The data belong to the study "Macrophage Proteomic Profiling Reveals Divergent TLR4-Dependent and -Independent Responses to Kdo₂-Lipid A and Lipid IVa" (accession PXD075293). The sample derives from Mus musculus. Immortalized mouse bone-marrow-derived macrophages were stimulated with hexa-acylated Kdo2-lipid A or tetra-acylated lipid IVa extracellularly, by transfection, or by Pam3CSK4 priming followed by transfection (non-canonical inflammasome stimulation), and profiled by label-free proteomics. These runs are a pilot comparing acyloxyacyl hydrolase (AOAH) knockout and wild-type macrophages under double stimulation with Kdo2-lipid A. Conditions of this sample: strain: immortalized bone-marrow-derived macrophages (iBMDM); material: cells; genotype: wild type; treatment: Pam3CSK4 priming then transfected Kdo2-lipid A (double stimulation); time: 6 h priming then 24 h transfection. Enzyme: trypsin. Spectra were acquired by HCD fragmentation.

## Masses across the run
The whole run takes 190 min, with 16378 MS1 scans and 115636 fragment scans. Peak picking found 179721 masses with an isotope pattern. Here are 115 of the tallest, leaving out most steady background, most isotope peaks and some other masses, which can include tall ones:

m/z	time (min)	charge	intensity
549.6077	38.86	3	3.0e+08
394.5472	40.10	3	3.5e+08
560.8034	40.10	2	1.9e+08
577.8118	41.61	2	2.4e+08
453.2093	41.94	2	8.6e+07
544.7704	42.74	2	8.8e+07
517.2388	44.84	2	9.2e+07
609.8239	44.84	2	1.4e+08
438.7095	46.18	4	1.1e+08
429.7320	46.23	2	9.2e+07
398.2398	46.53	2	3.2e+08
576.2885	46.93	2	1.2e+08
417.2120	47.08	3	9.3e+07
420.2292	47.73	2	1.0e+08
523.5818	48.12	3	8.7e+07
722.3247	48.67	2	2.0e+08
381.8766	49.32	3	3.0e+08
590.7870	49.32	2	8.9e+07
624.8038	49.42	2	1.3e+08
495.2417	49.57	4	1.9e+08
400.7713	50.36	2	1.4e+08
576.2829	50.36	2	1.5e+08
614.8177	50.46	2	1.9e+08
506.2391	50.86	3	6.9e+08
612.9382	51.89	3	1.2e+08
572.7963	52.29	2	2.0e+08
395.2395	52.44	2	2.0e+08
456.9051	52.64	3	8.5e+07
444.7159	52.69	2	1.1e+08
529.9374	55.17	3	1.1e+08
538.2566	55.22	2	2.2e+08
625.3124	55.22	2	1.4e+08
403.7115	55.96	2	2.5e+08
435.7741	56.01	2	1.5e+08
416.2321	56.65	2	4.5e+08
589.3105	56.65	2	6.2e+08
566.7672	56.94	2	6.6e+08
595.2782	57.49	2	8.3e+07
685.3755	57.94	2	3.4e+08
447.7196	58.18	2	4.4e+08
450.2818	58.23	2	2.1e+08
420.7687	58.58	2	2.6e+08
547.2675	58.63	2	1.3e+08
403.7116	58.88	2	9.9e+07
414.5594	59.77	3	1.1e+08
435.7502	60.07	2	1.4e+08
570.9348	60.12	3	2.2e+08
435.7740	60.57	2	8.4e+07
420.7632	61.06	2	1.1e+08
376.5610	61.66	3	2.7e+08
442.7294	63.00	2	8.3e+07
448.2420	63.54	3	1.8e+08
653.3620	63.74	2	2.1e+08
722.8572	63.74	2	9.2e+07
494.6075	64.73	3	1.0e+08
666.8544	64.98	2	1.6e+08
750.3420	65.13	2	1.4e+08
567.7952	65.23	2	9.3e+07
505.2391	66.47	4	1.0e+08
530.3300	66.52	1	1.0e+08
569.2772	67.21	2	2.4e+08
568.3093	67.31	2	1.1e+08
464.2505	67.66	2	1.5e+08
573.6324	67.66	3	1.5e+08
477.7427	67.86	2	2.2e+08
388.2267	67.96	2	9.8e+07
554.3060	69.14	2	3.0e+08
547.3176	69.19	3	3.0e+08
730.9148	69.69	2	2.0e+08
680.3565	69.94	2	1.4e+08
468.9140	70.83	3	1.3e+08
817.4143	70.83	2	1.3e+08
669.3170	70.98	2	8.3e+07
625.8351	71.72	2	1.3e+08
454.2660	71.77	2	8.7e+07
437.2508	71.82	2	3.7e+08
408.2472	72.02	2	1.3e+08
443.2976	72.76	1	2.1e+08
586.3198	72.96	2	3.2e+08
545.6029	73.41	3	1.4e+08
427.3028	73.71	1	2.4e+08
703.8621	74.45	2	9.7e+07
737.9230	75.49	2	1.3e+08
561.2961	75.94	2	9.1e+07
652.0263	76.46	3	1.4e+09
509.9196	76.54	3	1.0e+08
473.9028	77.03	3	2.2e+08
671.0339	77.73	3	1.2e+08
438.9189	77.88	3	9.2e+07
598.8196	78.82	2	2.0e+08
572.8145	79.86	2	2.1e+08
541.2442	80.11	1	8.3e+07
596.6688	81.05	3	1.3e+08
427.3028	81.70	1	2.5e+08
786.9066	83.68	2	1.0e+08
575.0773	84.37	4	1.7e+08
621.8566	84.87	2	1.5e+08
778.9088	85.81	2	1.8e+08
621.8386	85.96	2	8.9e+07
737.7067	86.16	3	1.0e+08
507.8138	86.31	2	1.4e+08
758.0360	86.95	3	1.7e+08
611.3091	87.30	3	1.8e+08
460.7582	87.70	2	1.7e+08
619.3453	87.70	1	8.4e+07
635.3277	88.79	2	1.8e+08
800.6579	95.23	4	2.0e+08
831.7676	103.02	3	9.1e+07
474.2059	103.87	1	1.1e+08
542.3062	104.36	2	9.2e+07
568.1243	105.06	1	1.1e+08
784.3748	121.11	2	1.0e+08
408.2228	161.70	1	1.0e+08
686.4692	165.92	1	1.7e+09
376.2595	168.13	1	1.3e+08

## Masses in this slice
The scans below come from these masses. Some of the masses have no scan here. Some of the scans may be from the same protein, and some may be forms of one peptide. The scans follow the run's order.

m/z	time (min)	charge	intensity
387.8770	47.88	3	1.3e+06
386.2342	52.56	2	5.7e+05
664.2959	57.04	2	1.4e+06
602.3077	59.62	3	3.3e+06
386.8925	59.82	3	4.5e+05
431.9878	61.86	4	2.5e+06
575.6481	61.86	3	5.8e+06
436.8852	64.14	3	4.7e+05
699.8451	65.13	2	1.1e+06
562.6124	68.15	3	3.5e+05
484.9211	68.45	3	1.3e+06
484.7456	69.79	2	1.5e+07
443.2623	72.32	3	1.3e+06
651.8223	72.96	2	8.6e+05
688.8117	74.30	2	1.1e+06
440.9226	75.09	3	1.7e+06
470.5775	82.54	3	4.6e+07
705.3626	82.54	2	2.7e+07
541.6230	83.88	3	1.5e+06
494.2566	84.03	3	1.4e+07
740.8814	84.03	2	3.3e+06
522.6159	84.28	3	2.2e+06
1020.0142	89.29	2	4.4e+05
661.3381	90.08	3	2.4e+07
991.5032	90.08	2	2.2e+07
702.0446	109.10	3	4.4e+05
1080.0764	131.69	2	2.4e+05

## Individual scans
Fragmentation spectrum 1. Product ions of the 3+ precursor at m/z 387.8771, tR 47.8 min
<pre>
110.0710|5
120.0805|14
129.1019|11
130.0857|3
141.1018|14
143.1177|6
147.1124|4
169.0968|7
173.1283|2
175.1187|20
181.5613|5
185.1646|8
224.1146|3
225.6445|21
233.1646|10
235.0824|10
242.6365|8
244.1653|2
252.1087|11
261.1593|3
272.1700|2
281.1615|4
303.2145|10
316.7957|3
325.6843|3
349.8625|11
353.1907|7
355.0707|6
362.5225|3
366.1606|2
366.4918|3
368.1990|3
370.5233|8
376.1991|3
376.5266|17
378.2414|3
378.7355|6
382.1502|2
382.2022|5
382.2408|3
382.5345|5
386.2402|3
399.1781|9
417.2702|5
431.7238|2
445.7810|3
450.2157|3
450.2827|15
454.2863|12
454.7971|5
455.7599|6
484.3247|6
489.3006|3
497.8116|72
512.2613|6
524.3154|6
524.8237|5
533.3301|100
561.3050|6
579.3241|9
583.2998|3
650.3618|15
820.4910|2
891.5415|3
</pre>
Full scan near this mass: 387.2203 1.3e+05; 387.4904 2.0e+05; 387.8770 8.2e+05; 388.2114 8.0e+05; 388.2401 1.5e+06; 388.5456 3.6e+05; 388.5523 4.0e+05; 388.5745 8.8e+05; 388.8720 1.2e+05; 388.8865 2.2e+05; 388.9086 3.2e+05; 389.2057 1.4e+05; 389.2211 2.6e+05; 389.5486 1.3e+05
What each peak is: 110.0710 = Imm-H, 120.0805 = Imm-F, 175.1187 = y1, 224.1146 = a2, 225.6445 = y3++, 235.0824 = b2-NH3, 252.1087 = b2, 281.1615 = y4-H2O++, 303.2145 = y2, 325.6843 = y5++, 349.8625 = y8+++, 382.1502 = b3-NH3, 382.2022 = p-NH3+++, 382.5345 = p-NH3+++ iso1, 399.1781 = b3, 450.2827 = y3, 455.7599 = y7++, 512.2613 = b4, 579.3241 = y4, 583.2998 = b5, 650.3618 = y5
Proposed sequence: NHFIAEFKR
P(correct): 99%

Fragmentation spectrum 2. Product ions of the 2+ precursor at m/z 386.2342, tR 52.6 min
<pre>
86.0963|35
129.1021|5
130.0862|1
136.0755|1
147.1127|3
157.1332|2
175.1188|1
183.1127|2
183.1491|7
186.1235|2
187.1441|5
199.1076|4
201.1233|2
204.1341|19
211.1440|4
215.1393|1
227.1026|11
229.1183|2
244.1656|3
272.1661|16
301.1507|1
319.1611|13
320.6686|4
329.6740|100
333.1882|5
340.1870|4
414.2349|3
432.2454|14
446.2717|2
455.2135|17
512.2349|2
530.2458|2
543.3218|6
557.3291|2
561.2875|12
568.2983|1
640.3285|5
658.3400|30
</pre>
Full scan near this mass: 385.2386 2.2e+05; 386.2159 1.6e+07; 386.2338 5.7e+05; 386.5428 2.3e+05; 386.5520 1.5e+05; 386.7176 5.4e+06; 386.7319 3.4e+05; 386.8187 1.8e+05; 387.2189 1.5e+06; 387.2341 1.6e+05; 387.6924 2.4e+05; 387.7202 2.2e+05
What each peak is: 86.0963 = Imm-L/I, 129.1021 = y1-H2O, 130.0862 = y1-NH3, 147.1127 = y1, 187.1441 = a2, 215.1393 = b2, 244.1656 = y2, 557.3291 = y5
Proposed sequence: TLEALPK
P(correct): 85%
Not ruled out: anything else 15%

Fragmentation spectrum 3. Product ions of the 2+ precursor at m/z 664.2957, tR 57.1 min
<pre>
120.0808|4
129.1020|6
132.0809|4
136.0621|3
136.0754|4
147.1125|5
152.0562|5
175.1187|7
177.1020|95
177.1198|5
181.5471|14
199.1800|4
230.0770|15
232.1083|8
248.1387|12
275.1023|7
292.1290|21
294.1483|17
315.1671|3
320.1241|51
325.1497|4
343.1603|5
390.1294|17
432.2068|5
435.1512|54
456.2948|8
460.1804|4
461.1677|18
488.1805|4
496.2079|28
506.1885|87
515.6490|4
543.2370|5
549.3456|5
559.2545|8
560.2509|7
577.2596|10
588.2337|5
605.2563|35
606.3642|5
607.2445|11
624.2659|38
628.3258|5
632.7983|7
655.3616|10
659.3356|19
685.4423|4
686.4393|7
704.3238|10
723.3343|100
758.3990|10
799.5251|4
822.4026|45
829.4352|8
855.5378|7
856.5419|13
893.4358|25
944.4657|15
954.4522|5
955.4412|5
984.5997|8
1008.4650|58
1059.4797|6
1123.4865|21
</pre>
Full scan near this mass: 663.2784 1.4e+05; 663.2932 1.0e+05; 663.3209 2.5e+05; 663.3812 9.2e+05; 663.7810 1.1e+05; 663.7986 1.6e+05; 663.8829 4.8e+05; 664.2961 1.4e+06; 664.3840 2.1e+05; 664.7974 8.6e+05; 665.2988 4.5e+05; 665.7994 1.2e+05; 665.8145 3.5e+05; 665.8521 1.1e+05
What each peak is: 120.0808 = Imm-F, 129.1020 = y1-H2O, 147.1125 = y1, 177.1020 = a1, 292.1290 = a2, 294.1483 = y2, 315.1671 = internal VQS, 320.1241 = b2, 432.2068 = y4-CH4SO, 435.1512 = b3, 488.1805 = b4-H2O, 496.2079 = y4, 506.1885 = b4, 577.2596 = a5, 605.2563 = b5, 607.2445 = y5-NH3, 624.2659 = y5, 659.3356 = y6-CH4SO, 704.3238 = b6, 723.3343 = y6, 758.3990 = y7-CH4SO, 822.4026 = y7, 893.4358 = y8, 944.4657 = y9-CH4SO, 1008.4650 = y9, 1123.4865 = y10
Proposed sequence: (+57.02)-FDDAVVQSDM(+15.99)K
P(correct): 85%
Not ruled out: anything else 15%

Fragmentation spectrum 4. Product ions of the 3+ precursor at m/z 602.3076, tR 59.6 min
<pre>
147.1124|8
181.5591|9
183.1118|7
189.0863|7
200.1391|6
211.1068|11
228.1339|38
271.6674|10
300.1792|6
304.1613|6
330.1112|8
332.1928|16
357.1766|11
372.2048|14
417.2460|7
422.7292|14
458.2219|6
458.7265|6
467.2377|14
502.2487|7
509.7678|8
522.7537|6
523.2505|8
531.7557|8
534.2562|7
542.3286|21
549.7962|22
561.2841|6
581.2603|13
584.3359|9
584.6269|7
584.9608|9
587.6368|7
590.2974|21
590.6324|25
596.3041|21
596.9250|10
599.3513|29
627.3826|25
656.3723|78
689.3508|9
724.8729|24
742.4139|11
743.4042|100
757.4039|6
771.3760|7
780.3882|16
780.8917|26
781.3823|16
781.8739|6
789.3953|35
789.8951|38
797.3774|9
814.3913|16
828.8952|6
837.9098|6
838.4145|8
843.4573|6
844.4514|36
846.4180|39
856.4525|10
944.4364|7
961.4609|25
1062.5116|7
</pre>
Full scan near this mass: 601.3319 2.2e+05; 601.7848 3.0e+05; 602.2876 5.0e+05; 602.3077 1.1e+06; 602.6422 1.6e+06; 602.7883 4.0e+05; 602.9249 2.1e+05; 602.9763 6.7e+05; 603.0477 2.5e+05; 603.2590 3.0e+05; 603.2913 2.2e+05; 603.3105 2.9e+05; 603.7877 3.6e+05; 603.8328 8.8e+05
What each peak is: 147.1124 = y1, 189.0863 = internal TS, 200.1391 = a2, 211.1068 = b2-NH3, 228.1339 = b2, 271.6674 = y5++, 300.1792 = y6++, 332.1928 = y3, 357.1766 = b3, 372.2048 = y8++, 422.7292 = y9++, 458.2219 = internal EAKE, 522.7537 = b9-H2O++, 523.2505 = b9-NH3++, 531.7557 = b9++, 534.2562 = internal KEEF, 542.3286 = y5, 596.3041 = p-H2O+++, 599.3513 = y6, 656.3723 = y7, 689.3508 = y13++, 724.8729 = y14++, 743.4042 = y8, 780.3882 = y15-H2O++, 780.8917 = y15-H2O++ iso1, 789.3953 = y15++, 789.8951 = y15++ iso1, 814.3913 = b7, 837.9098 = y16-NH3++, 838.4145 = y16-NH3++ iso1, 844.4514 = y9, 846.4180 = y16++, 944.4364 = b8-NH3, 961.4609 = b8, 1062.5116 = b9
Proposed sequence: LNEAKEEFTSGGPLGQK
P(correct): 99%
Probably mixed in: EAM(+15.99)NDPLLER, charge 2, m/z 602.29; its peaks: 304.1613 = y2, 417.2460 = y3, 627.3826 = y5, 742.4139 = y6, 856.4525 = y7

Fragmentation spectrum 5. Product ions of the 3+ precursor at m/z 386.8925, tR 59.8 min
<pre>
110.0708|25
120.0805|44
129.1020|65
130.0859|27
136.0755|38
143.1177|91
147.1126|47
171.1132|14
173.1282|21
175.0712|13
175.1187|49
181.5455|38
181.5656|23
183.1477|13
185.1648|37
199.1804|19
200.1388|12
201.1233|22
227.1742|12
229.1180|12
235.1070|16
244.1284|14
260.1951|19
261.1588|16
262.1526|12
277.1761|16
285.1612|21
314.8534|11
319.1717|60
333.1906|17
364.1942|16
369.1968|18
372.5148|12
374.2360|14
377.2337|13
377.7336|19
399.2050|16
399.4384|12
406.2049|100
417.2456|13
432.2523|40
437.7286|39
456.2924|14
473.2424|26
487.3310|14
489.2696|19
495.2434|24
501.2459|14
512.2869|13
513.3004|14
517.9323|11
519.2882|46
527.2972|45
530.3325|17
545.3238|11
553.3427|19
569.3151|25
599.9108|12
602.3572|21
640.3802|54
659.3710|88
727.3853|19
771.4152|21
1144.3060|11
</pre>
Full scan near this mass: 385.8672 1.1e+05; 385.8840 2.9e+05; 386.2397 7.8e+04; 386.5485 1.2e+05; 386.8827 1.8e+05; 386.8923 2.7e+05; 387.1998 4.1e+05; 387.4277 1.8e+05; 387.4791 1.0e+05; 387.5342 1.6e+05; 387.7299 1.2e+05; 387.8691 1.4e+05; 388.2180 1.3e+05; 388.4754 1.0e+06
What each peak is: 120.0805 = Imm-F, 175.1187 = y1, 262.1526 = y2, 319.1717 = y3, 377.2337 = b7++, 399.2050 = internal PGPF, 406.2049 = y4, 512.2869 = internal PGPFL, 519.2882 = y5, 527.2972 = b5, 640.3802 = b6
Proposed sequence: KPGPFLLSGSR
P(correct): 99%

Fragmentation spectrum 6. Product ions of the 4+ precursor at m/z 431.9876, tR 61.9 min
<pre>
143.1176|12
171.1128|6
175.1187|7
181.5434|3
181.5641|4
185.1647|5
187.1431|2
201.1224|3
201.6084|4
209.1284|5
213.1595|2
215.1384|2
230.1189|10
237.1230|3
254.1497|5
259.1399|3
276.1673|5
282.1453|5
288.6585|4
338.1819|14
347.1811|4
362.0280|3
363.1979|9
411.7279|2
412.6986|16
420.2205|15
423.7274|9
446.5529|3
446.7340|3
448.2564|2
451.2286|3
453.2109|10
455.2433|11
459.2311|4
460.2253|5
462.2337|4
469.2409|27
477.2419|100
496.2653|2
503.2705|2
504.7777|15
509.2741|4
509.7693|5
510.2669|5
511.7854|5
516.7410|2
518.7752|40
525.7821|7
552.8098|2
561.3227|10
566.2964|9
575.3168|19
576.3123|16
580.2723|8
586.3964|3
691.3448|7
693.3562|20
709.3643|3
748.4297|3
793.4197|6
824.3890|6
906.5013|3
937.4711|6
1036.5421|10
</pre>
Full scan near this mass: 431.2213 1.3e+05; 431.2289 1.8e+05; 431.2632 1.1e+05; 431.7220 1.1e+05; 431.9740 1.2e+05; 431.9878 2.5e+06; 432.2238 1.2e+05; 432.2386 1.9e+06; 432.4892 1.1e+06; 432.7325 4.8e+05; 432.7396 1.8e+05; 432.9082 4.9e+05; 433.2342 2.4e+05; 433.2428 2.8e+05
What each peak is: 175.1187 = y1, 185.1647 = internal IV-CO, 201.6084 = y4-H2O++, 213.1595 = internal IV, 230.1189 = y5-H2O++, 237.1230 = b6+++, 259.1399 = y2-NH3, 276.1673 = y2, 288.6585 = y6++, 363.1979 = y3, 412.6986 = b7++, 420.2205 = y4, 459.2311 = y5-H2O, 469.2409 = b8++, 477.2419 = y5, 509.7693 = b9-H2O++, 510.2669 = b9-NH3++, 518.7752 = b9++, 575.3168 = b10++, 576.3123 = y6, 709.3643 = b6, 824.3890 = b7, 937.4711 = b8, 1036.5421 = b9
Proposed sequence: DKSQIHDIVLVGGSTR
P(correct): 99%

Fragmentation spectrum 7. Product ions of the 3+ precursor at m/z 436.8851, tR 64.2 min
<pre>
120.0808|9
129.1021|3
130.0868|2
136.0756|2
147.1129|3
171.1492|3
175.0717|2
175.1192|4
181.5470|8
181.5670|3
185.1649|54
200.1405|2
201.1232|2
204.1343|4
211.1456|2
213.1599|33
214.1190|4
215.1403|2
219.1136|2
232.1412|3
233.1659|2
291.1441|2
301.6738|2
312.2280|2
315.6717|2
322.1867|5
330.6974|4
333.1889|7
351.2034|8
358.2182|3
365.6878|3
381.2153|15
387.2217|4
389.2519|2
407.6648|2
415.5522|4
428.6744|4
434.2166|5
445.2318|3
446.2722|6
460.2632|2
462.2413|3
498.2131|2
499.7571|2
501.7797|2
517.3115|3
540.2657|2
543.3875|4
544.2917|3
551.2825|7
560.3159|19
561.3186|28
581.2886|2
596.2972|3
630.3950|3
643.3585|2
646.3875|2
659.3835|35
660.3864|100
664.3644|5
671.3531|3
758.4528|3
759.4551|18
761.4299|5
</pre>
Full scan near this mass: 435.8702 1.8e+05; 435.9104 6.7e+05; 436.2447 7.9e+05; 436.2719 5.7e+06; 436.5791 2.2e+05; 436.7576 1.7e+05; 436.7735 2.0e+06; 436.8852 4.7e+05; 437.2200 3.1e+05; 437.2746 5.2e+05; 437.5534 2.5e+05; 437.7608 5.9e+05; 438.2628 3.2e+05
What each peak is: 120.0808 = Imm-F, 204.1343 = y1, 219.1136 = a2, 351.2034 = y2, 415.5522 = p-CH4SO+++, 434.2166 = b4-CH4SO, 498.2131 = b4, 551.2825 = y4, 664.3644 = y5
Proposed sequence: M(+15.99)VNHFIAEFK(+57.02)
P(correct): 25%
Not ruled out: anything else 75%

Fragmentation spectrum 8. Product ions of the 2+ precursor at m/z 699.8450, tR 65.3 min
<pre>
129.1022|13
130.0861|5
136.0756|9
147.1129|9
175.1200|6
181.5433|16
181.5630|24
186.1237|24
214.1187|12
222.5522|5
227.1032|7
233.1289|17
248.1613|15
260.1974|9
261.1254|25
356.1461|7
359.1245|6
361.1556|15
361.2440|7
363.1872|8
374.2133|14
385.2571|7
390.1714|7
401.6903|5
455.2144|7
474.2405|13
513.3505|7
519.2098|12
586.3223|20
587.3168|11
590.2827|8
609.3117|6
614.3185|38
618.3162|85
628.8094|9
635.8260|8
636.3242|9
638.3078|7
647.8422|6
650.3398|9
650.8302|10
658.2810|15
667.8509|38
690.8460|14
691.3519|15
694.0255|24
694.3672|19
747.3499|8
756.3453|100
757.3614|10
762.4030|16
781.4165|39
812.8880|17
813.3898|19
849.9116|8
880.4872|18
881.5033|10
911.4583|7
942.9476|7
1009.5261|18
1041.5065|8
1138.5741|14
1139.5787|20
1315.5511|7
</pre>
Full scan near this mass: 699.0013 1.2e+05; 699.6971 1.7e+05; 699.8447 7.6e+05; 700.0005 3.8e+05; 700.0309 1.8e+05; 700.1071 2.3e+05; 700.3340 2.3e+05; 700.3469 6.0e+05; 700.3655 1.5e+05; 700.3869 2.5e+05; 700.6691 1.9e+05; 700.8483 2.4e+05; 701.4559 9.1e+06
What each peak is: 129.1022 = y1-H2O, 130.0861 = y1-NH3, 136.0756 = Imm-Y, 147.1129 = y1, 233.1289 = a2, 248.1613 = y2, 261.1254 = b2, 356.1461 = internal PEE, 361.2440 = y3, 390.1714 = b3, 455.2144 = internal PEEV, 519.2098 = b4, 609.3117 = y11-H2O++, 618.3162 = y11++, 667.8509 = p-CH4SO++, 690.8460 = p-H2O++, 691.3519 = p-H2O++ iso1, 781.4165 = y7, 880.4872 = y8, 1009.5261 = y9, 1138.5741 = y10
Proposed sequence: YPEEVSSM(+15.99)VLTK
P(correct): 99%

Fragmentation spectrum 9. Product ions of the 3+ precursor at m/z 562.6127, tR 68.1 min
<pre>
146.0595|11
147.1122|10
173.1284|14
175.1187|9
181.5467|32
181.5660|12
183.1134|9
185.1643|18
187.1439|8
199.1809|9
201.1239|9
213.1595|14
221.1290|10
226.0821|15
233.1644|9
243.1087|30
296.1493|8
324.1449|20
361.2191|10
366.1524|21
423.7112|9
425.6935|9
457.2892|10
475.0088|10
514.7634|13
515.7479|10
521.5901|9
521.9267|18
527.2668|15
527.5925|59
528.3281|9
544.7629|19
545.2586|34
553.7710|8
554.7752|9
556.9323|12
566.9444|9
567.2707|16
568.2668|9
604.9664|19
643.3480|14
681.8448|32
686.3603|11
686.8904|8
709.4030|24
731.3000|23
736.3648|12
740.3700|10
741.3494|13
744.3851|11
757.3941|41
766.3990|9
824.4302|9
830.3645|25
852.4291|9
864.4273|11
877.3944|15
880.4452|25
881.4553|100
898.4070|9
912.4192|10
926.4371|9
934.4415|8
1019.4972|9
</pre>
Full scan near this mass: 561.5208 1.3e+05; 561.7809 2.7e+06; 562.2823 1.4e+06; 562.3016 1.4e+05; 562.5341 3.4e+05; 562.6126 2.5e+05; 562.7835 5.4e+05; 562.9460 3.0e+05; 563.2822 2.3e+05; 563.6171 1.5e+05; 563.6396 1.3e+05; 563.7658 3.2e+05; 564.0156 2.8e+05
What each peak is: 147.1122 = y1, 296.1493 = a2, 324.1449 = b2, 366.1524 = b5++, 457.2892 = y4, 528.3281 = y5, 556.9323 = p-NH3+++, 568.2668 = b4, 643.3480 = y6, 681.8448 = y12++, 731.3000 = b5, 740.3700 = y7-NH3, 757.3941 = y7, 830.3645 = b6
Proposed sequence: HWPFM(+31.99)VVNDAGRPK
P(correct): 90%

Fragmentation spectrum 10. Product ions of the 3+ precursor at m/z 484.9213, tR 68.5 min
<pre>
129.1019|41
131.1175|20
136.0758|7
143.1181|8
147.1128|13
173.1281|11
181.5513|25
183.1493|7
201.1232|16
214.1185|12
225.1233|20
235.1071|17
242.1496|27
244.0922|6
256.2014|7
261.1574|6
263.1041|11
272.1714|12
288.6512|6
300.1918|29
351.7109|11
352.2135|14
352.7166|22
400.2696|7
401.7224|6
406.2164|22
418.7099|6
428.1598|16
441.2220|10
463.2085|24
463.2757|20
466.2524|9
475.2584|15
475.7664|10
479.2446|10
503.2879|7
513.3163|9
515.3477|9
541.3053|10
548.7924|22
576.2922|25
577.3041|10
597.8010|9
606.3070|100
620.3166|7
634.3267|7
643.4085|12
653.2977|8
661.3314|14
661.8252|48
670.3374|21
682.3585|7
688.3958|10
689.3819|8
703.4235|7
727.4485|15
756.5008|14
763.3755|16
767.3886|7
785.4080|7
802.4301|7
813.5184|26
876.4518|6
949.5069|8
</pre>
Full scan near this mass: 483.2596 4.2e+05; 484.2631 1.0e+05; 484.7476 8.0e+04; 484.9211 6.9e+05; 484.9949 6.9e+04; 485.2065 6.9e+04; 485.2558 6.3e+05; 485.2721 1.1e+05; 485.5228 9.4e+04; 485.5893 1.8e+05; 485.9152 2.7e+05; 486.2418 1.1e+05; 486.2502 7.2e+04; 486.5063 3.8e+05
What each peak is: 129.1019 = y1-H2O, 147.1128 = y1, 225.1233 = b2-NH3, 242.1496 = b2, 261.1574 = y2, 401.7224 = y7++, 466.2524 = y8-H2O++, 475.2584 = y8++, 479.2446 = p-NH3+++, 503.2879 = y4, 548.7924 = y9++, 597.8010 = y10-NH3++, 606.3070 = y10++, 661.3314 = y11-H2O++, 661.8252 = y11-NH3++, 670.3374 = y11++, 688.3958 = y6, 785.4080 = y7-NH3, 802.4301 = y7, 949.5069 = y8
Proposed sequence: LQDFFNGKELNK
P(correct): 99%

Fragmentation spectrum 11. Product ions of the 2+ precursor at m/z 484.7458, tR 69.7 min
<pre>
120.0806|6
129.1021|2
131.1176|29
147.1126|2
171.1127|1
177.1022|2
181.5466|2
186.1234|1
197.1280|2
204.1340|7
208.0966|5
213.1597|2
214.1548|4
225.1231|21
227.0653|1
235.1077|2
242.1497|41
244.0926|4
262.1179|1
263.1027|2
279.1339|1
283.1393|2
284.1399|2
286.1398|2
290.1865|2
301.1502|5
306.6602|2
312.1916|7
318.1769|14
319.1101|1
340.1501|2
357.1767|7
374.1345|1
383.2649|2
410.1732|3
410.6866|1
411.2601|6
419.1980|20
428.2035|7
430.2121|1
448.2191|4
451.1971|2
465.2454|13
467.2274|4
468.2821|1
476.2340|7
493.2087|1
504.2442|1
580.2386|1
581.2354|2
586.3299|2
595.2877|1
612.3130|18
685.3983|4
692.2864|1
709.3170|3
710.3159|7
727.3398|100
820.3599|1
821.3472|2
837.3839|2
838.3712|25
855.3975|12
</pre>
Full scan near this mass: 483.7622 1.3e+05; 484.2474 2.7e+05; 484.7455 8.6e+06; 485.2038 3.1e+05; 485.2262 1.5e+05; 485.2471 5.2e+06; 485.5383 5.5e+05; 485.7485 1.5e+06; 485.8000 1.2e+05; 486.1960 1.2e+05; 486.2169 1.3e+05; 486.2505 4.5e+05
Relative to scan 10, this peptide measures about 484.27 Da lighter. The peaks in common include scan 10's b2 and y1. Shifted by that mass, divided by the ion's charge: that scan's y6 to 204.1340 (y2 here), y8 to 465.2454 (y4 here), y9++ to 306.6602 (y5++ here), y11++ to 428.2035 (y7++ here).
What each peak is: 120.0806 = Imm-F, 129.1021 = y1-H2O, 147.1126 = y1, 186.1234 = y2-H2O, 204.1340 = y2, 214.1548 = a2, 225.1231 = b2-NH3, 235.1077 = internal DF-CO, 242.1497 = b2, 244.0926 = internal QD, 262.1179 = internal FN, 263.1027 = internal DF, 301.1502 = y3-NH3, 306.6602 = y5++, 318.1769 = y3, 340.1501 = b3-NH3, 357.1767 = b3, 410.1732 = internal DFF, 419.1980 = y7-H2O++, 428.2035 = y7++, 448.2191 = y4-NH3, 465.2454 = y4, 476.2340 = p-NH3++, 504.2442 = b4, 595.2877 = y5-NH3, 612.3130 = y5, 710.3159 = y6-NH3, 727.3398 = y6, 837.3839 = y7-H2O, 838.3712 = y7-NH3, 855.3975 = y7
Proposed sequence: LQDFFNGK
P(correct): 99%

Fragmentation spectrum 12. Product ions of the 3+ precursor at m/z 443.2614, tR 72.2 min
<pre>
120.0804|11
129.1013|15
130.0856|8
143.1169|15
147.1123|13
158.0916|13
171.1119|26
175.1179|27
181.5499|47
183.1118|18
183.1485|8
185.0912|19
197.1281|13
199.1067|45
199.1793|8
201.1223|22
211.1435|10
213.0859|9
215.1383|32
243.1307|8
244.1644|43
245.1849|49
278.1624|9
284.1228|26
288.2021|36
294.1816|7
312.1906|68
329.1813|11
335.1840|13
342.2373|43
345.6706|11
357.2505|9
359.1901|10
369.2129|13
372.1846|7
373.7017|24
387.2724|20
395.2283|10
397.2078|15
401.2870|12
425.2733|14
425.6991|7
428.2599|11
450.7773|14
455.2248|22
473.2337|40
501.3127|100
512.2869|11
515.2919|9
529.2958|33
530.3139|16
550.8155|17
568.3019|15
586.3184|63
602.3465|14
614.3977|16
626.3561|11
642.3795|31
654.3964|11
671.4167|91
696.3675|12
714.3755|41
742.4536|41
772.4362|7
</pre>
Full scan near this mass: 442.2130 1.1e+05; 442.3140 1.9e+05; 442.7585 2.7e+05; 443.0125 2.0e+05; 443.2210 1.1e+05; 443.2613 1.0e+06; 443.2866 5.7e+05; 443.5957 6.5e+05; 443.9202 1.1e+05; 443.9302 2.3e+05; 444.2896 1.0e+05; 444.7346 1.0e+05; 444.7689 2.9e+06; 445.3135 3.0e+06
What each peak is: 158.0916 = y1-NH3, 175.1179 = y1, 288.2021 = y2, 329.1813 = b7++, 372.1846 = b4, 387.2724 = y3, 455.2248 = b5-H2O, 473.2337 = b5, 501.3127 = y4, 568.3019 = b6-H2O, 586.3184 = b6, 614.3977 = y5, 654.3964 = y6-NH3, 671.4167 = y6, 696.3675 = b8-H2O, 714.3755 = b8, 742.4536 = y7
Proposed sequence: KDAGTIAGLNVLR
P(correct): 99%

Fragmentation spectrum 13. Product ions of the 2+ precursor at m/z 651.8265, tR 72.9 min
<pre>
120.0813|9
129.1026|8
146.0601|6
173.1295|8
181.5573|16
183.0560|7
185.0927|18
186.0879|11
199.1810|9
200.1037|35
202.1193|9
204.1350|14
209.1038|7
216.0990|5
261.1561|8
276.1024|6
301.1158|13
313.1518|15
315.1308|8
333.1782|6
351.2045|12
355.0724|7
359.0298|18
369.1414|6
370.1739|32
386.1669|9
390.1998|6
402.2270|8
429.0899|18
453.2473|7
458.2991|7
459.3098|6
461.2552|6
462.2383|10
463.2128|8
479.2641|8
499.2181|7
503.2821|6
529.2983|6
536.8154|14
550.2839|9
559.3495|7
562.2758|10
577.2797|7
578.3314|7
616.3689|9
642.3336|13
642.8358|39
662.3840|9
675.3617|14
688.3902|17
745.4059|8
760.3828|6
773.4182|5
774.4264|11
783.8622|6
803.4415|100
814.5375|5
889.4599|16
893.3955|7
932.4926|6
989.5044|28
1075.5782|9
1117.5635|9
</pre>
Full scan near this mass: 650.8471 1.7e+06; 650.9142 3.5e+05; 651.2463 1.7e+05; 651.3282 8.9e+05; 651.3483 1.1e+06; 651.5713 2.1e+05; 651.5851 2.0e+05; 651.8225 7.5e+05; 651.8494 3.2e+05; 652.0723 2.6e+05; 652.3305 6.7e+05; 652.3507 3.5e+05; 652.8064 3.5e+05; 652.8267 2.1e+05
What each peak is: 186.0879 = b2, 301.1158 = b3, 463.2128 = y3, 550.2839 = y9-H2O++, 562.2758 = y4, 675.3617 = y5, 774.4264 = y6, 889.4599 = y7, 1117.5635 = y9
Proposed sequence: GQDIDVLVC(+57.02)QR
P(correct): 90%

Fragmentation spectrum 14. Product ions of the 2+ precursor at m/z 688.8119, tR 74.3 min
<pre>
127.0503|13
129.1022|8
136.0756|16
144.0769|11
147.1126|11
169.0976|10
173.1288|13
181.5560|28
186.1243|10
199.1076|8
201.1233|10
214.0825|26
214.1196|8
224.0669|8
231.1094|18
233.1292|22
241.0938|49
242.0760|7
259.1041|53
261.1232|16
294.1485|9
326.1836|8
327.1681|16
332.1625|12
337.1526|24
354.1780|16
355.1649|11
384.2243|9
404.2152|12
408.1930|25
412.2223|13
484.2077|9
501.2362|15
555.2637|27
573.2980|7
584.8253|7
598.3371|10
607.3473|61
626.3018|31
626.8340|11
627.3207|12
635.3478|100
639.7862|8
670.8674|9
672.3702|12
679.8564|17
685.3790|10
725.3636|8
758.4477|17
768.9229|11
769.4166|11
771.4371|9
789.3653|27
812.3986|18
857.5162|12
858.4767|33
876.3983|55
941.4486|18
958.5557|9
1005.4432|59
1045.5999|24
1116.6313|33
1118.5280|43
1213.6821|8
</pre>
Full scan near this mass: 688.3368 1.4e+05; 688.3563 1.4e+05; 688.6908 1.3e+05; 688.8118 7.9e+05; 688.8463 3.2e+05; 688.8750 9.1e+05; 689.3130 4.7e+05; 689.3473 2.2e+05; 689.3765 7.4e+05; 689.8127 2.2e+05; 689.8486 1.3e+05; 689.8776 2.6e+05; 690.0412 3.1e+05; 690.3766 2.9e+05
What each peak is: 129.1022 = y1-H2O, 136.0756 = Imm-Y, 144.0769 = a1, 147.1126 = y1, 231.1094 = a2, 241.0938 = b2-H2O, 242.0760 = b2-NH3, 259.1041 = b2, 294.1485 = y2, 354.1780 = b3-H2O, 355.1649 = b3-NH3, 408.1930 = y3, 484.2077 = b4-NH3, 501.2362 = b4, 555.2637 = y4, 626.3018 = y5, 725.3636 = y6-CH4SO, 789.3653 = y6, 812.3986 = y7-CH4SO, 876.3983 = y7, 941.4486 = y8-CH4SO, 1005.4432 = y8, 1118.5280 = y9
Proposed sequence: (+57.02)-NSLESYAFNM(+15.99)K
P(correct): 65%
Not ruled out: anything else 35%

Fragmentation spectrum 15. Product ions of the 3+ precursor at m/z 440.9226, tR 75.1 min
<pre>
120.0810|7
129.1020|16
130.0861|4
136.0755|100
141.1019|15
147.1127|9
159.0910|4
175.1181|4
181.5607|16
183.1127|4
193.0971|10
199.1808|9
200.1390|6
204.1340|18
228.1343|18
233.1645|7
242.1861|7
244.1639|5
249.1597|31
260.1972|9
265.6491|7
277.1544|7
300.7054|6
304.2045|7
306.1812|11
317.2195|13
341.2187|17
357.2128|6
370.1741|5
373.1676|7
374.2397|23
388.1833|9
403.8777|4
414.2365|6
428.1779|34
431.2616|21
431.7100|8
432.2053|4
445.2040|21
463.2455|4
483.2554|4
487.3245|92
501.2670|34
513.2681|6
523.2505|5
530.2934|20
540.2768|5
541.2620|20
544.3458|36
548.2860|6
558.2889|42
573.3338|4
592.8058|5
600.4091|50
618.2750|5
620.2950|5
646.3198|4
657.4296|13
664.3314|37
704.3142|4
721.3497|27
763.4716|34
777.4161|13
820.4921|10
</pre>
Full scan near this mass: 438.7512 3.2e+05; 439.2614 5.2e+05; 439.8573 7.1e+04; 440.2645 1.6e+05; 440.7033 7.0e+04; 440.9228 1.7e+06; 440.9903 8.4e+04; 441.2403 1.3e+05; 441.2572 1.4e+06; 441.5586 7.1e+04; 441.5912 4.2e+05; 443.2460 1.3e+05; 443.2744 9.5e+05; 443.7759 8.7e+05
What each peak is: 120.0810 = Imm-F, 129.1020 = y1-H2O, 130.0861 = y1-NH3, 147.1127 = y1, 242.1861 = y2-H2O, 244.1639 = y4++, 260.1972 = y2, 300.7054 = y5++, 341.2187 = internal LQV, 487.3245 = y4, 600.4091 = y5, 704.3142 = b7-NH3, 721.3497 = b7
Proposed sequence: TFSGLQSLQVLK
P(correct): 40%
Not ruled out: anything else 60%

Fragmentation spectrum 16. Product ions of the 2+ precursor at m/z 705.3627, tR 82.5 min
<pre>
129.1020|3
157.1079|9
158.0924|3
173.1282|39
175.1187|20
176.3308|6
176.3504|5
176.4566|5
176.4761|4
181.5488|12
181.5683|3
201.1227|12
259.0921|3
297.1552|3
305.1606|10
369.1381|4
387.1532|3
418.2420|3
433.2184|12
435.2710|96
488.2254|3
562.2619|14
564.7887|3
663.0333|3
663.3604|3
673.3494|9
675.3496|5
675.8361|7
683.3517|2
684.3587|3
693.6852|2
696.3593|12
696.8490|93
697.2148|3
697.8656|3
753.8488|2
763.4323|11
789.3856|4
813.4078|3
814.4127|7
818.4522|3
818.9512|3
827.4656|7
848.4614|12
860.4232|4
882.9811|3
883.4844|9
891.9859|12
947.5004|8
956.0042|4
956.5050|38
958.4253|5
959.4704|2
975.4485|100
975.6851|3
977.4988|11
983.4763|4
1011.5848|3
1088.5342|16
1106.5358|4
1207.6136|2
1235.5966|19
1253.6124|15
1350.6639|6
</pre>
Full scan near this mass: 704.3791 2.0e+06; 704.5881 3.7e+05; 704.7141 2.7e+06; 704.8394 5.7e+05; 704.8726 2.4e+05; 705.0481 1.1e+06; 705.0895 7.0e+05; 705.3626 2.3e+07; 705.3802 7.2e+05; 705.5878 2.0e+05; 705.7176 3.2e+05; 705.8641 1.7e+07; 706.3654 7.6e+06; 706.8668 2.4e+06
What each peak is: 157.1079 = y1-H2O, 158.0924 = y1-NH3, 175.1187 = y1, 259.0921 = internal EE, 305.1606 = y2-NH3, 418.2420 = y3-NH3, 433.2184 = b3, 435.2710 = y3, 488.2254 = b8++, 562.2619 = b4, 675.3496 = b5, 696.3593 = p-H2O++, 696.8490 = p-NH3++, 789.3856 = b6, 848.4614 = y7, 860.4232 = b7, 958.4253 = b8-NH3, 975.4485 = b8, 977.4988 = y8, 1088.5342 = b9, 1106.5358 = y9, 1207.6136 = a10, 1235.5966 = b10, 1253.6124 = y10
Proposed sequence: RFEELNADLFR
P(correct): 99%

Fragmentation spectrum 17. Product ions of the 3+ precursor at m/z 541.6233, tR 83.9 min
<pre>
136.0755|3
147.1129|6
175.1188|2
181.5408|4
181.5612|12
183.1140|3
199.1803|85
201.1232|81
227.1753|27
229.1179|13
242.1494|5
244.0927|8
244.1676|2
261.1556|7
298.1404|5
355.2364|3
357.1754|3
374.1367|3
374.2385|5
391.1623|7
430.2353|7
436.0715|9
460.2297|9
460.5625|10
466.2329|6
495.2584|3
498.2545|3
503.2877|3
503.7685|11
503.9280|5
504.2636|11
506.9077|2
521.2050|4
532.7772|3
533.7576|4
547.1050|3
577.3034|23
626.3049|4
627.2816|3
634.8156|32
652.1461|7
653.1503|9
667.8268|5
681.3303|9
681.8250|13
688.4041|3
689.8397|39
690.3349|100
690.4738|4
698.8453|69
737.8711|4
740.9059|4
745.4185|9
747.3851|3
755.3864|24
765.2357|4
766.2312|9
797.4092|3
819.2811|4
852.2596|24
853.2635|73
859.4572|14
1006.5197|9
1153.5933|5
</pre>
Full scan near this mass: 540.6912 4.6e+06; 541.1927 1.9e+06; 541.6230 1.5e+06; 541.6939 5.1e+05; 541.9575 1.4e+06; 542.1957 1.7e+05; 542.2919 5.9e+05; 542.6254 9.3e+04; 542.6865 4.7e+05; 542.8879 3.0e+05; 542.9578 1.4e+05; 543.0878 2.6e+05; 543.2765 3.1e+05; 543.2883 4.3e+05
Against scan 10, the neutral mass is about 170.11 Da heavier. Recurring here: that scan's y1, y2 and y4. Shifted by that mass, divided by the ion's charge: scan 10's y11++ to 755.3864 (y12++ here).
What each peak is: 147.1129 = y1, 199.1803 = a2, 227.1753 = b2, 242.1494 = internal LQ, 244.0927 = internal QD, 261.1556 = y2, 355.2364 = b3, 357.1754 = internal LQD, 374.2385 = y3, 391.1623 = internal QDF, 430.2353 = y7++, 466.2329 = y11+++, 495.2584 = y8-NH3++, 503.2877 = y4, 503.7685 = y8++, 503.9280 = y12+++, 577.3034 = y9++, 626.3049 = y10-NH3++, 634.8156 = y10++, 688.4041 = y5, 689.8397 = y11-H2O++, 690.3349 = y11-NH3++, 698.8453 = y11++, 745.4185 = y6, 755.3864 = y12++, 859.4572 = y7, 1006.5197 = y8, 1153.5933 = y9
Proposed sequence: LLQDFFNGK(+57.02)ELNK
P(correct): 85%
Not ruled out: LLQDFFNGKE(+57.02)LNK 5%
The fragments leave the site open.

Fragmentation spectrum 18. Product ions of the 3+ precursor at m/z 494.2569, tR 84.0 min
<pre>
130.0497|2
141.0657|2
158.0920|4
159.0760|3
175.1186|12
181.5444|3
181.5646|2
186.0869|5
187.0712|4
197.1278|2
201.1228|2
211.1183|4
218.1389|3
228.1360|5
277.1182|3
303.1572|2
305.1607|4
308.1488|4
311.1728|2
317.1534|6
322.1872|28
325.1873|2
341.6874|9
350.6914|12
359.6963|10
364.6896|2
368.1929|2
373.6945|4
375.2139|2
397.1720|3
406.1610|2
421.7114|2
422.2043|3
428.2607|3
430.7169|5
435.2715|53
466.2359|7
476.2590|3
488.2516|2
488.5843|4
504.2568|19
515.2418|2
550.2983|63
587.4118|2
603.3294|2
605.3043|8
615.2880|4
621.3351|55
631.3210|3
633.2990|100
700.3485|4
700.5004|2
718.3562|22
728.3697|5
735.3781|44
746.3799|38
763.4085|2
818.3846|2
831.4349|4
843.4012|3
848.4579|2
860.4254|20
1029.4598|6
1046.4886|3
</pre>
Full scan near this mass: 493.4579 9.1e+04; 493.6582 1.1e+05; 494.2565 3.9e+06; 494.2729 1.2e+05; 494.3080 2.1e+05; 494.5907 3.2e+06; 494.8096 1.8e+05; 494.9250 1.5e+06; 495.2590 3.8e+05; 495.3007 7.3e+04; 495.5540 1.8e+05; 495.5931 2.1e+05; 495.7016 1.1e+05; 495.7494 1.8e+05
Against scan 16, this peptide measures about 71.04 Da heavier. Shared peaks include that scan's y1, y3 and y7. Moved by the same mass: scan 16's b3 to 504.2568 (b4 here), b4 to 633.2990 (b5 here), b5 to 746.3799 (b6 here), b6 to 860.4254 (b7 here), b8 to 1046.4886 (b9 here).
What each peak is: 158.0920 = y1-NH3, 159.0760 = internal AD-CO, 175.1186 = y1, 186.0869 = internal NA, 187.0712 = internal AD, 211.1183 = b2-NH3, 218.1389 = y3++, 228.1360 = internal LN, 277.1182 = internal FE, 305.1607 = y2-NH3, 308.1488 = b5-H2O++, 311.1728 = y5++, 317.1534 = b5++, 322.1872 = y2, 364.6896 = b6-H2O++, 368.1929 = y6++, 373.6945 = b6++, 375.2139 = b3, 406.1610 = internal FEE, 421.7114 = b7-H2O++, 422.2043 = b7-NH3++, 430.7169 = b7++, 435.2715 = y3, 466.2359 = b8++, 476.2590 = a4, 488.2516 = p-H2O+++, 488.5843 = p-NH3+++, 504.2568 = b4, 550.2983 = y4, 603.3294 = y5-H2O, 605.3043 = a5, 615.2880 = b5-H2O, 621.3351 = y5, 633.2990 = b5, 718.3562 = y6-NH3, 728.3697 = b6-H2O, 735.3781 = y6, 746.3799 = b6, 831.4349 = y7-NH3, 843.4012 = b7-NH3, 848.4579 = y7, 860.4254 = b7, 1029.4598 = b9-NH3, 1046.4886 = b9
Proposed sequence: ARFEELNADLFR
P(correct): 99%

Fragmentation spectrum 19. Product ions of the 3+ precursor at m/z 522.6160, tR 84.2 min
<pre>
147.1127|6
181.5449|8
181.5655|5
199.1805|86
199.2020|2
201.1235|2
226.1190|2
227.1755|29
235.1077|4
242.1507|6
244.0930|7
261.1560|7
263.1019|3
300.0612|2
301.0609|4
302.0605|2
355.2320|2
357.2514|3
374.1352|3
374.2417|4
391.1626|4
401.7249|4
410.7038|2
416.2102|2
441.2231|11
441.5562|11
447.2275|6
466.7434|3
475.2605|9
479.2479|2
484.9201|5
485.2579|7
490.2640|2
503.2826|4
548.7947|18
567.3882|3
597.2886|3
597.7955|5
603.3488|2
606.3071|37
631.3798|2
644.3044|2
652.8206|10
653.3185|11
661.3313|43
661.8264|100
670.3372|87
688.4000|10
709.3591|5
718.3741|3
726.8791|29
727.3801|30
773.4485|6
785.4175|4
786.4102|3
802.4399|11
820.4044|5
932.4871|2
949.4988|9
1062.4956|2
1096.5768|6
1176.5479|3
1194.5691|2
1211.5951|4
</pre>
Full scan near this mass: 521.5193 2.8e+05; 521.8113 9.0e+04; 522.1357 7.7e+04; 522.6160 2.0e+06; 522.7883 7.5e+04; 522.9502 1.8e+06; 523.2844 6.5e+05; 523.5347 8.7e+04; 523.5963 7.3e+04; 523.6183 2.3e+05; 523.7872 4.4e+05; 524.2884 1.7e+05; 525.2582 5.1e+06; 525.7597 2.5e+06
Against scan 17, this peptide measures about 57.02 Da lighter. The peaks in common include that scan's b2, b3, y1, y2, y3 and y4. Moved by the same mass, divided by the ion's charge: scan 17's y5 to 631.3798, y6 to 688.4000, y7 to 802.4399, y7++ to 401.7249, y8 to 949.4988.
What each peak is: 147.1127 = y1, 199.1805 = a2, 227.1755 = b2, 235.1077 = internal DF-CO, 242.1507 = internal LQ, 244.0930 = internal QD, 261.1560 = y2, 263.1019 = internal DF, 355.2320 = b3, 374.2417 = y3, 391.1626 = internal QDF, 401.7249 = y7++, 447.2275 = y11+++, 466.7434 = y8-NH3++, 475.2605 = y8++, 484.9201 = y12+++, 485.2579 = y12+++ iso1, 503.2826 = y4, 548.7947 = y9++, 597.7955 = y10-NH3++, 606.3071 = y10++, 631.3798 = y5, 661.3313 = y11-H2O++, 661.8264 = y11-NH3++, 670.3372 = y11++, 688.4000 = y6, 718.3741 = y12-NH3++, 726.8791 = y12++, 727.3801 = y12++ iso1, 785.4175 = y7-NH3, 802.4399 = y7, 932.4871 = y8-NH3, 949.4988 = y8, 1096.5768 = y9, 1194.5691 = y10-NH3, 1211.5951 = y10
Proposed sequence: LLQDFFNGKELNK
P(correct): 99%

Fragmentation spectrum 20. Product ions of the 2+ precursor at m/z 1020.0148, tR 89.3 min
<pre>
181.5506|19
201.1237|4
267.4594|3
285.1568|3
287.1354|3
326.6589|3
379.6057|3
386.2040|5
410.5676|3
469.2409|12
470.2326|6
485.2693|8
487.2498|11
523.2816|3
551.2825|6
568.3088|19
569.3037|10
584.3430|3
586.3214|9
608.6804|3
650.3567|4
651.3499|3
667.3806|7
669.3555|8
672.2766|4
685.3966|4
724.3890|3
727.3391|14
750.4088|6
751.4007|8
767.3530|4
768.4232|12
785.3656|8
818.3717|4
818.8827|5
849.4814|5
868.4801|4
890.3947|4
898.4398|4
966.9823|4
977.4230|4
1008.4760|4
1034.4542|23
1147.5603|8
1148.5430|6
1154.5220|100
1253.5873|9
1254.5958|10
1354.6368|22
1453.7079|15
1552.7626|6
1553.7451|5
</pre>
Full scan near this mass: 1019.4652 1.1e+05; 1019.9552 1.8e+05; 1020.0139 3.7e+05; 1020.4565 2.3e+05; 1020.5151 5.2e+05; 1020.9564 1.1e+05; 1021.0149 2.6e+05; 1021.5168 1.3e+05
What each peak is: 201.1237 = b2, 285.1568 = internal NAV, 287.1354 = internal TNA, 386.2040 = internal VTNA, 469.2409 = b5-H2O, 487.2498 = b5, 568.3088 = b6-H2O, 586.3214 = b6, 667.3806 = b7-H2O, 685.3966 = b7, 768.4232 = b8-H2O, 868.4801 = b9-NH3, 1154.5220 = y9, 1253.5873 = y10, 1254.5958 = y10 iso1, 1354.6368 = y11, 1453.7079 = y12, 1552.7626 = y13
Proposed sequence: TVTNAVVTVPAYFND(+57.02)SQR
P(correct): 35%
Not ruled out: anything else 65%

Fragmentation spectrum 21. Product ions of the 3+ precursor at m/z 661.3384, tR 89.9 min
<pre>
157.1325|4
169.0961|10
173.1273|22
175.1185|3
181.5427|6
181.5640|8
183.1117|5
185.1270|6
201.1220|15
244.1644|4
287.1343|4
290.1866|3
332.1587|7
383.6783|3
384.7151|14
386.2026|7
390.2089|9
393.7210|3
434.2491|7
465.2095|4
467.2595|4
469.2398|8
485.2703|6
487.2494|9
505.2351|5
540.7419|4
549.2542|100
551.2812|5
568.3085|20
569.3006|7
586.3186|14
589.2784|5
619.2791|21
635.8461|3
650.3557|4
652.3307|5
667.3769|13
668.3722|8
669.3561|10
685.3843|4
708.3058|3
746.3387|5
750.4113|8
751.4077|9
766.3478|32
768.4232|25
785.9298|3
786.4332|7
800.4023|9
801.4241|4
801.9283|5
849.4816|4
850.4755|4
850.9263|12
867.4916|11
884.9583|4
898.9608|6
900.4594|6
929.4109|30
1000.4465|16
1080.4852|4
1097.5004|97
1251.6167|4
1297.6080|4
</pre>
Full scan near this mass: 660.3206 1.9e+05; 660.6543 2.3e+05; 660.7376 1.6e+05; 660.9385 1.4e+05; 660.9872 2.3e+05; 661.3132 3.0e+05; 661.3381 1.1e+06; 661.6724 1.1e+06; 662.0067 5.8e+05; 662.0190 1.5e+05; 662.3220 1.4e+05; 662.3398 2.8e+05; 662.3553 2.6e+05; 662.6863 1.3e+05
What each peak is: 169.0961 = internal PA, 173.1273 = a2, 175.1185 = y1, 183.1117 = b2-H2O, 201.1220 = b2, 287.1343 = internal TNA, 332.1587 = internal PAY, 383.6783 = y6++, 386.2026 = internal VTNA, 390.2089 = y3, 465.2095 = y7++, 469.2398 = b5-H2O, 487.2494 = b5, 505.2351 = y4, 540.7419 = y9-NH3++, 549.2542 = y9++, 568.3085 = b6-H2O, 586.3186 = b6, 619.2791 = y5, 667.3769 = b7-H2O, 685.3843 = b7, 766.3478 = y6, 768.4232 = b8-H2O, 786.4332 = b8, 867.4916 = b9-H2O, 929.4109 = y7, 1000.4465 = y8, 1097.5004 = y9, 1297.6080 = y11
Proposed sequence: TVTNAVVTVPAYFNDSQR
P(correct): 99%

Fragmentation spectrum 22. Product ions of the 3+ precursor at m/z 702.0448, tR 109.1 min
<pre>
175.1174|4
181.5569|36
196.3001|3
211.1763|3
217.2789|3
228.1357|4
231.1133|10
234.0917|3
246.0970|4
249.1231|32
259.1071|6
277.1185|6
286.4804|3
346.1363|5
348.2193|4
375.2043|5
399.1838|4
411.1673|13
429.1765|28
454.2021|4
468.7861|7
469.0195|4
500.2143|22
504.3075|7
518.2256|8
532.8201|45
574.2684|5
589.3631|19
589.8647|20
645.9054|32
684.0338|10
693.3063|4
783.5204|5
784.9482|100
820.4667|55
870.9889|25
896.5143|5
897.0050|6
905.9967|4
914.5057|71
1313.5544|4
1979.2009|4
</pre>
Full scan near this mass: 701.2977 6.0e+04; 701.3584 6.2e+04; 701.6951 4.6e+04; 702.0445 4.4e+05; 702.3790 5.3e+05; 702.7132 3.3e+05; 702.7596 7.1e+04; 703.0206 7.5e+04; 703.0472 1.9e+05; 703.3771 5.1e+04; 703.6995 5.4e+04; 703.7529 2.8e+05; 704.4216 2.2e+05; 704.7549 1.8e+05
What each peak is: 175.1174 = y1, 249.1231 = a2, 259.1071 = b2-H2O, 277.1185 = b2, 346.1363 = b3-H2O, 348.2193 = y6++, 468.7861 = y8++, 504.3075 = y9++, 518.2256 = b5-H2O, 532.8201 = y10++, 589.3631 = y11++, 589.8647 = y11++ iso1, 645.9054 = y12++, 784.9482 = y14++, 820.4667 = y15++, 870.9889 = y16++, 905.9967 = y17-NH3++, 914.5057 = y17++
Proposed sequence: EFSTAYDLLGALQPGRPLR
P(correct): 99%

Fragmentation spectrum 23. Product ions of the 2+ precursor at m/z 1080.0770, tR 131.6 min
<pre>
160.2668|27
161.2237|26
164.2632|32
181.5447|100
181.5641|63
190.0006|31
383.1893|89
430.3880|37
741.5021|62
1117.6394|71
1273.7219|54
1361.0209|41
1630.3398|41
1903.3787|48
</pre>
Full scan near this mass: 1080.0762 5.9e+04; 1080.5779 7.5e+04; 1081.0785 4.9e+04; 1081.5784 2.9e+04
What each peak is: 383.1893 = b4-H2O, 741.5021 = y7, 1117.6394 = y10, 1273.7219 = y12
Proposed sequence: DLTAVSNNAGVDNFGLGLLLR
P(correct): 60%
Not ruled out: anything else 40%

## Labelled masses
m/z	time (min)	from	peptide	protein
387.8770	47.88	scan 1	NHFIAEFKR	Hspa8
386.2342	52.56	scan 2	TLEALPK	Themis2 (or a close relative)
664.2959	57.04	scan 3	(+57.02)-FDDAVVQSDM(+15.99)K	Hspa8
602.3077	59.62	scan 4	LNEAKEEFTSGGPLGQK	Pafah1b1
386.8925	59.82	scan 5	KPGPFLLSGSR	Pafah1b1
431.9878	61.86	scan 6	DKSQIHDIVLVGGSTR	Hspa8
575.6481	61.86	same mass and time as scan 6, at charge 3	DKSQIHDIVLVGGSTR	Hspa8
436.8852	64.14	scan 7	M(+15.99)VNHFIAEFK(+57.02) (only a guess)	Hspa8, if the peptide is right
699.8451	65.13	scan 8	YPEEVSSM(+15.99)VLTK	Hspa8
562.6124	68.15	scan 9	HWPFM(+31.99)VVNDAGRPK	Hspa8
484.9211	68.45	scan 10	LQDFFNGKELNK	Hspa8 (or a close relative)
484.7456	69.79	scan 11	LQDFFNGK	Hspa8 (or a close relative)
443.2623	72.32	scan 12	KDAGTIAGLNVLR	Hspa8
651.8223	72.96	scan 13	GQDIDVLVC(+57.02)QR	Themis2
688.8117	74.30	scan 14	(+57.02)-NSLESYAFNM(+15.99)K (uncertain)	Hspa8, if the peptide is right
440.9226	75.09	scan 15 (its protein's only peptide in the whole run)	TFSGLQSLQVLK (only a guess)	Igsf10, if the peptide is right (rests on one peptide)
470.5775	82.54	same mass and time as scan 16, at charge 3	RFEELNADLFR	Hspa8 (or a close relative)
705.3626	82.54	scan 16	RFEELNADLFR	Hspa8 (or a close relative)
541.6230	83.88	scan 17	LLQDFFNGK(+57.02)ELNK (site uncertain)	Hspa8 (or a close relative)
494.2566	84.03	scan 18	ARFEELNADLFR	Hspa8 (or a close relative)
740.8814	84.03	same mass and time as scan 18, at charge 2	ARFEELNADLFR	Hspa8 (or a close relative)
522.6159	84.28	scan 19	LLQDFFNGKELNK	Hspa8 (or a close relative)
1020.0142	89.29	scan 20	TVTNAVVTVPAYFND(+57.02)SQR (only a guess)	Hspa8, if the peptide is right
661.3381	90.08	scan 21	TVTNAVVTVPAYFNDSQR	Hspa8
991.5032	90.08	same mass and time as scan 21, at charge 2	TVTNAVVTVPAYFNDSQR	Hspa8
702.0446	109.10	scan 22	EFSTAYDLLGALQPGRPLR	Themis2
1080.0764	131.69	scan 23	DLTAVSNNAGVDNFGLGLLLR (uncertain)	Oxct1, if the peptide is right

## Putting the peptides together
- Scans 1, 3, 6, 8, 9, 10, 11, 12, 16, 17, 18, 19 and 21: 12 peptides of Heat shock cognate 71 kDa protein (Hspa8, P63017). These scans cover residues 78-102, 115-126, 138-155, 159-171, 239-247, 300-311, 327-342 and 349-361 of its 646 residues. 5 of the peptides could also come from a close relative. Scans 7, 14 and 20 may belong here too.
- Scans 2, 13 and 22: 3 peptides of Protein THEMIS2 (Themis2, Q91YX0). These scans cover residues 329-347, 386-396 and 596-602 of its 663 residues. 1 of the peptides could also come from a close relative.
- Scans 4 and 5: 2 peptides of Platelet-activating factor acetylhydrolase IB subunit beta (Pafah1b1, P63005). These scans cover residues 72-88 and 306-316 of its 410 residues.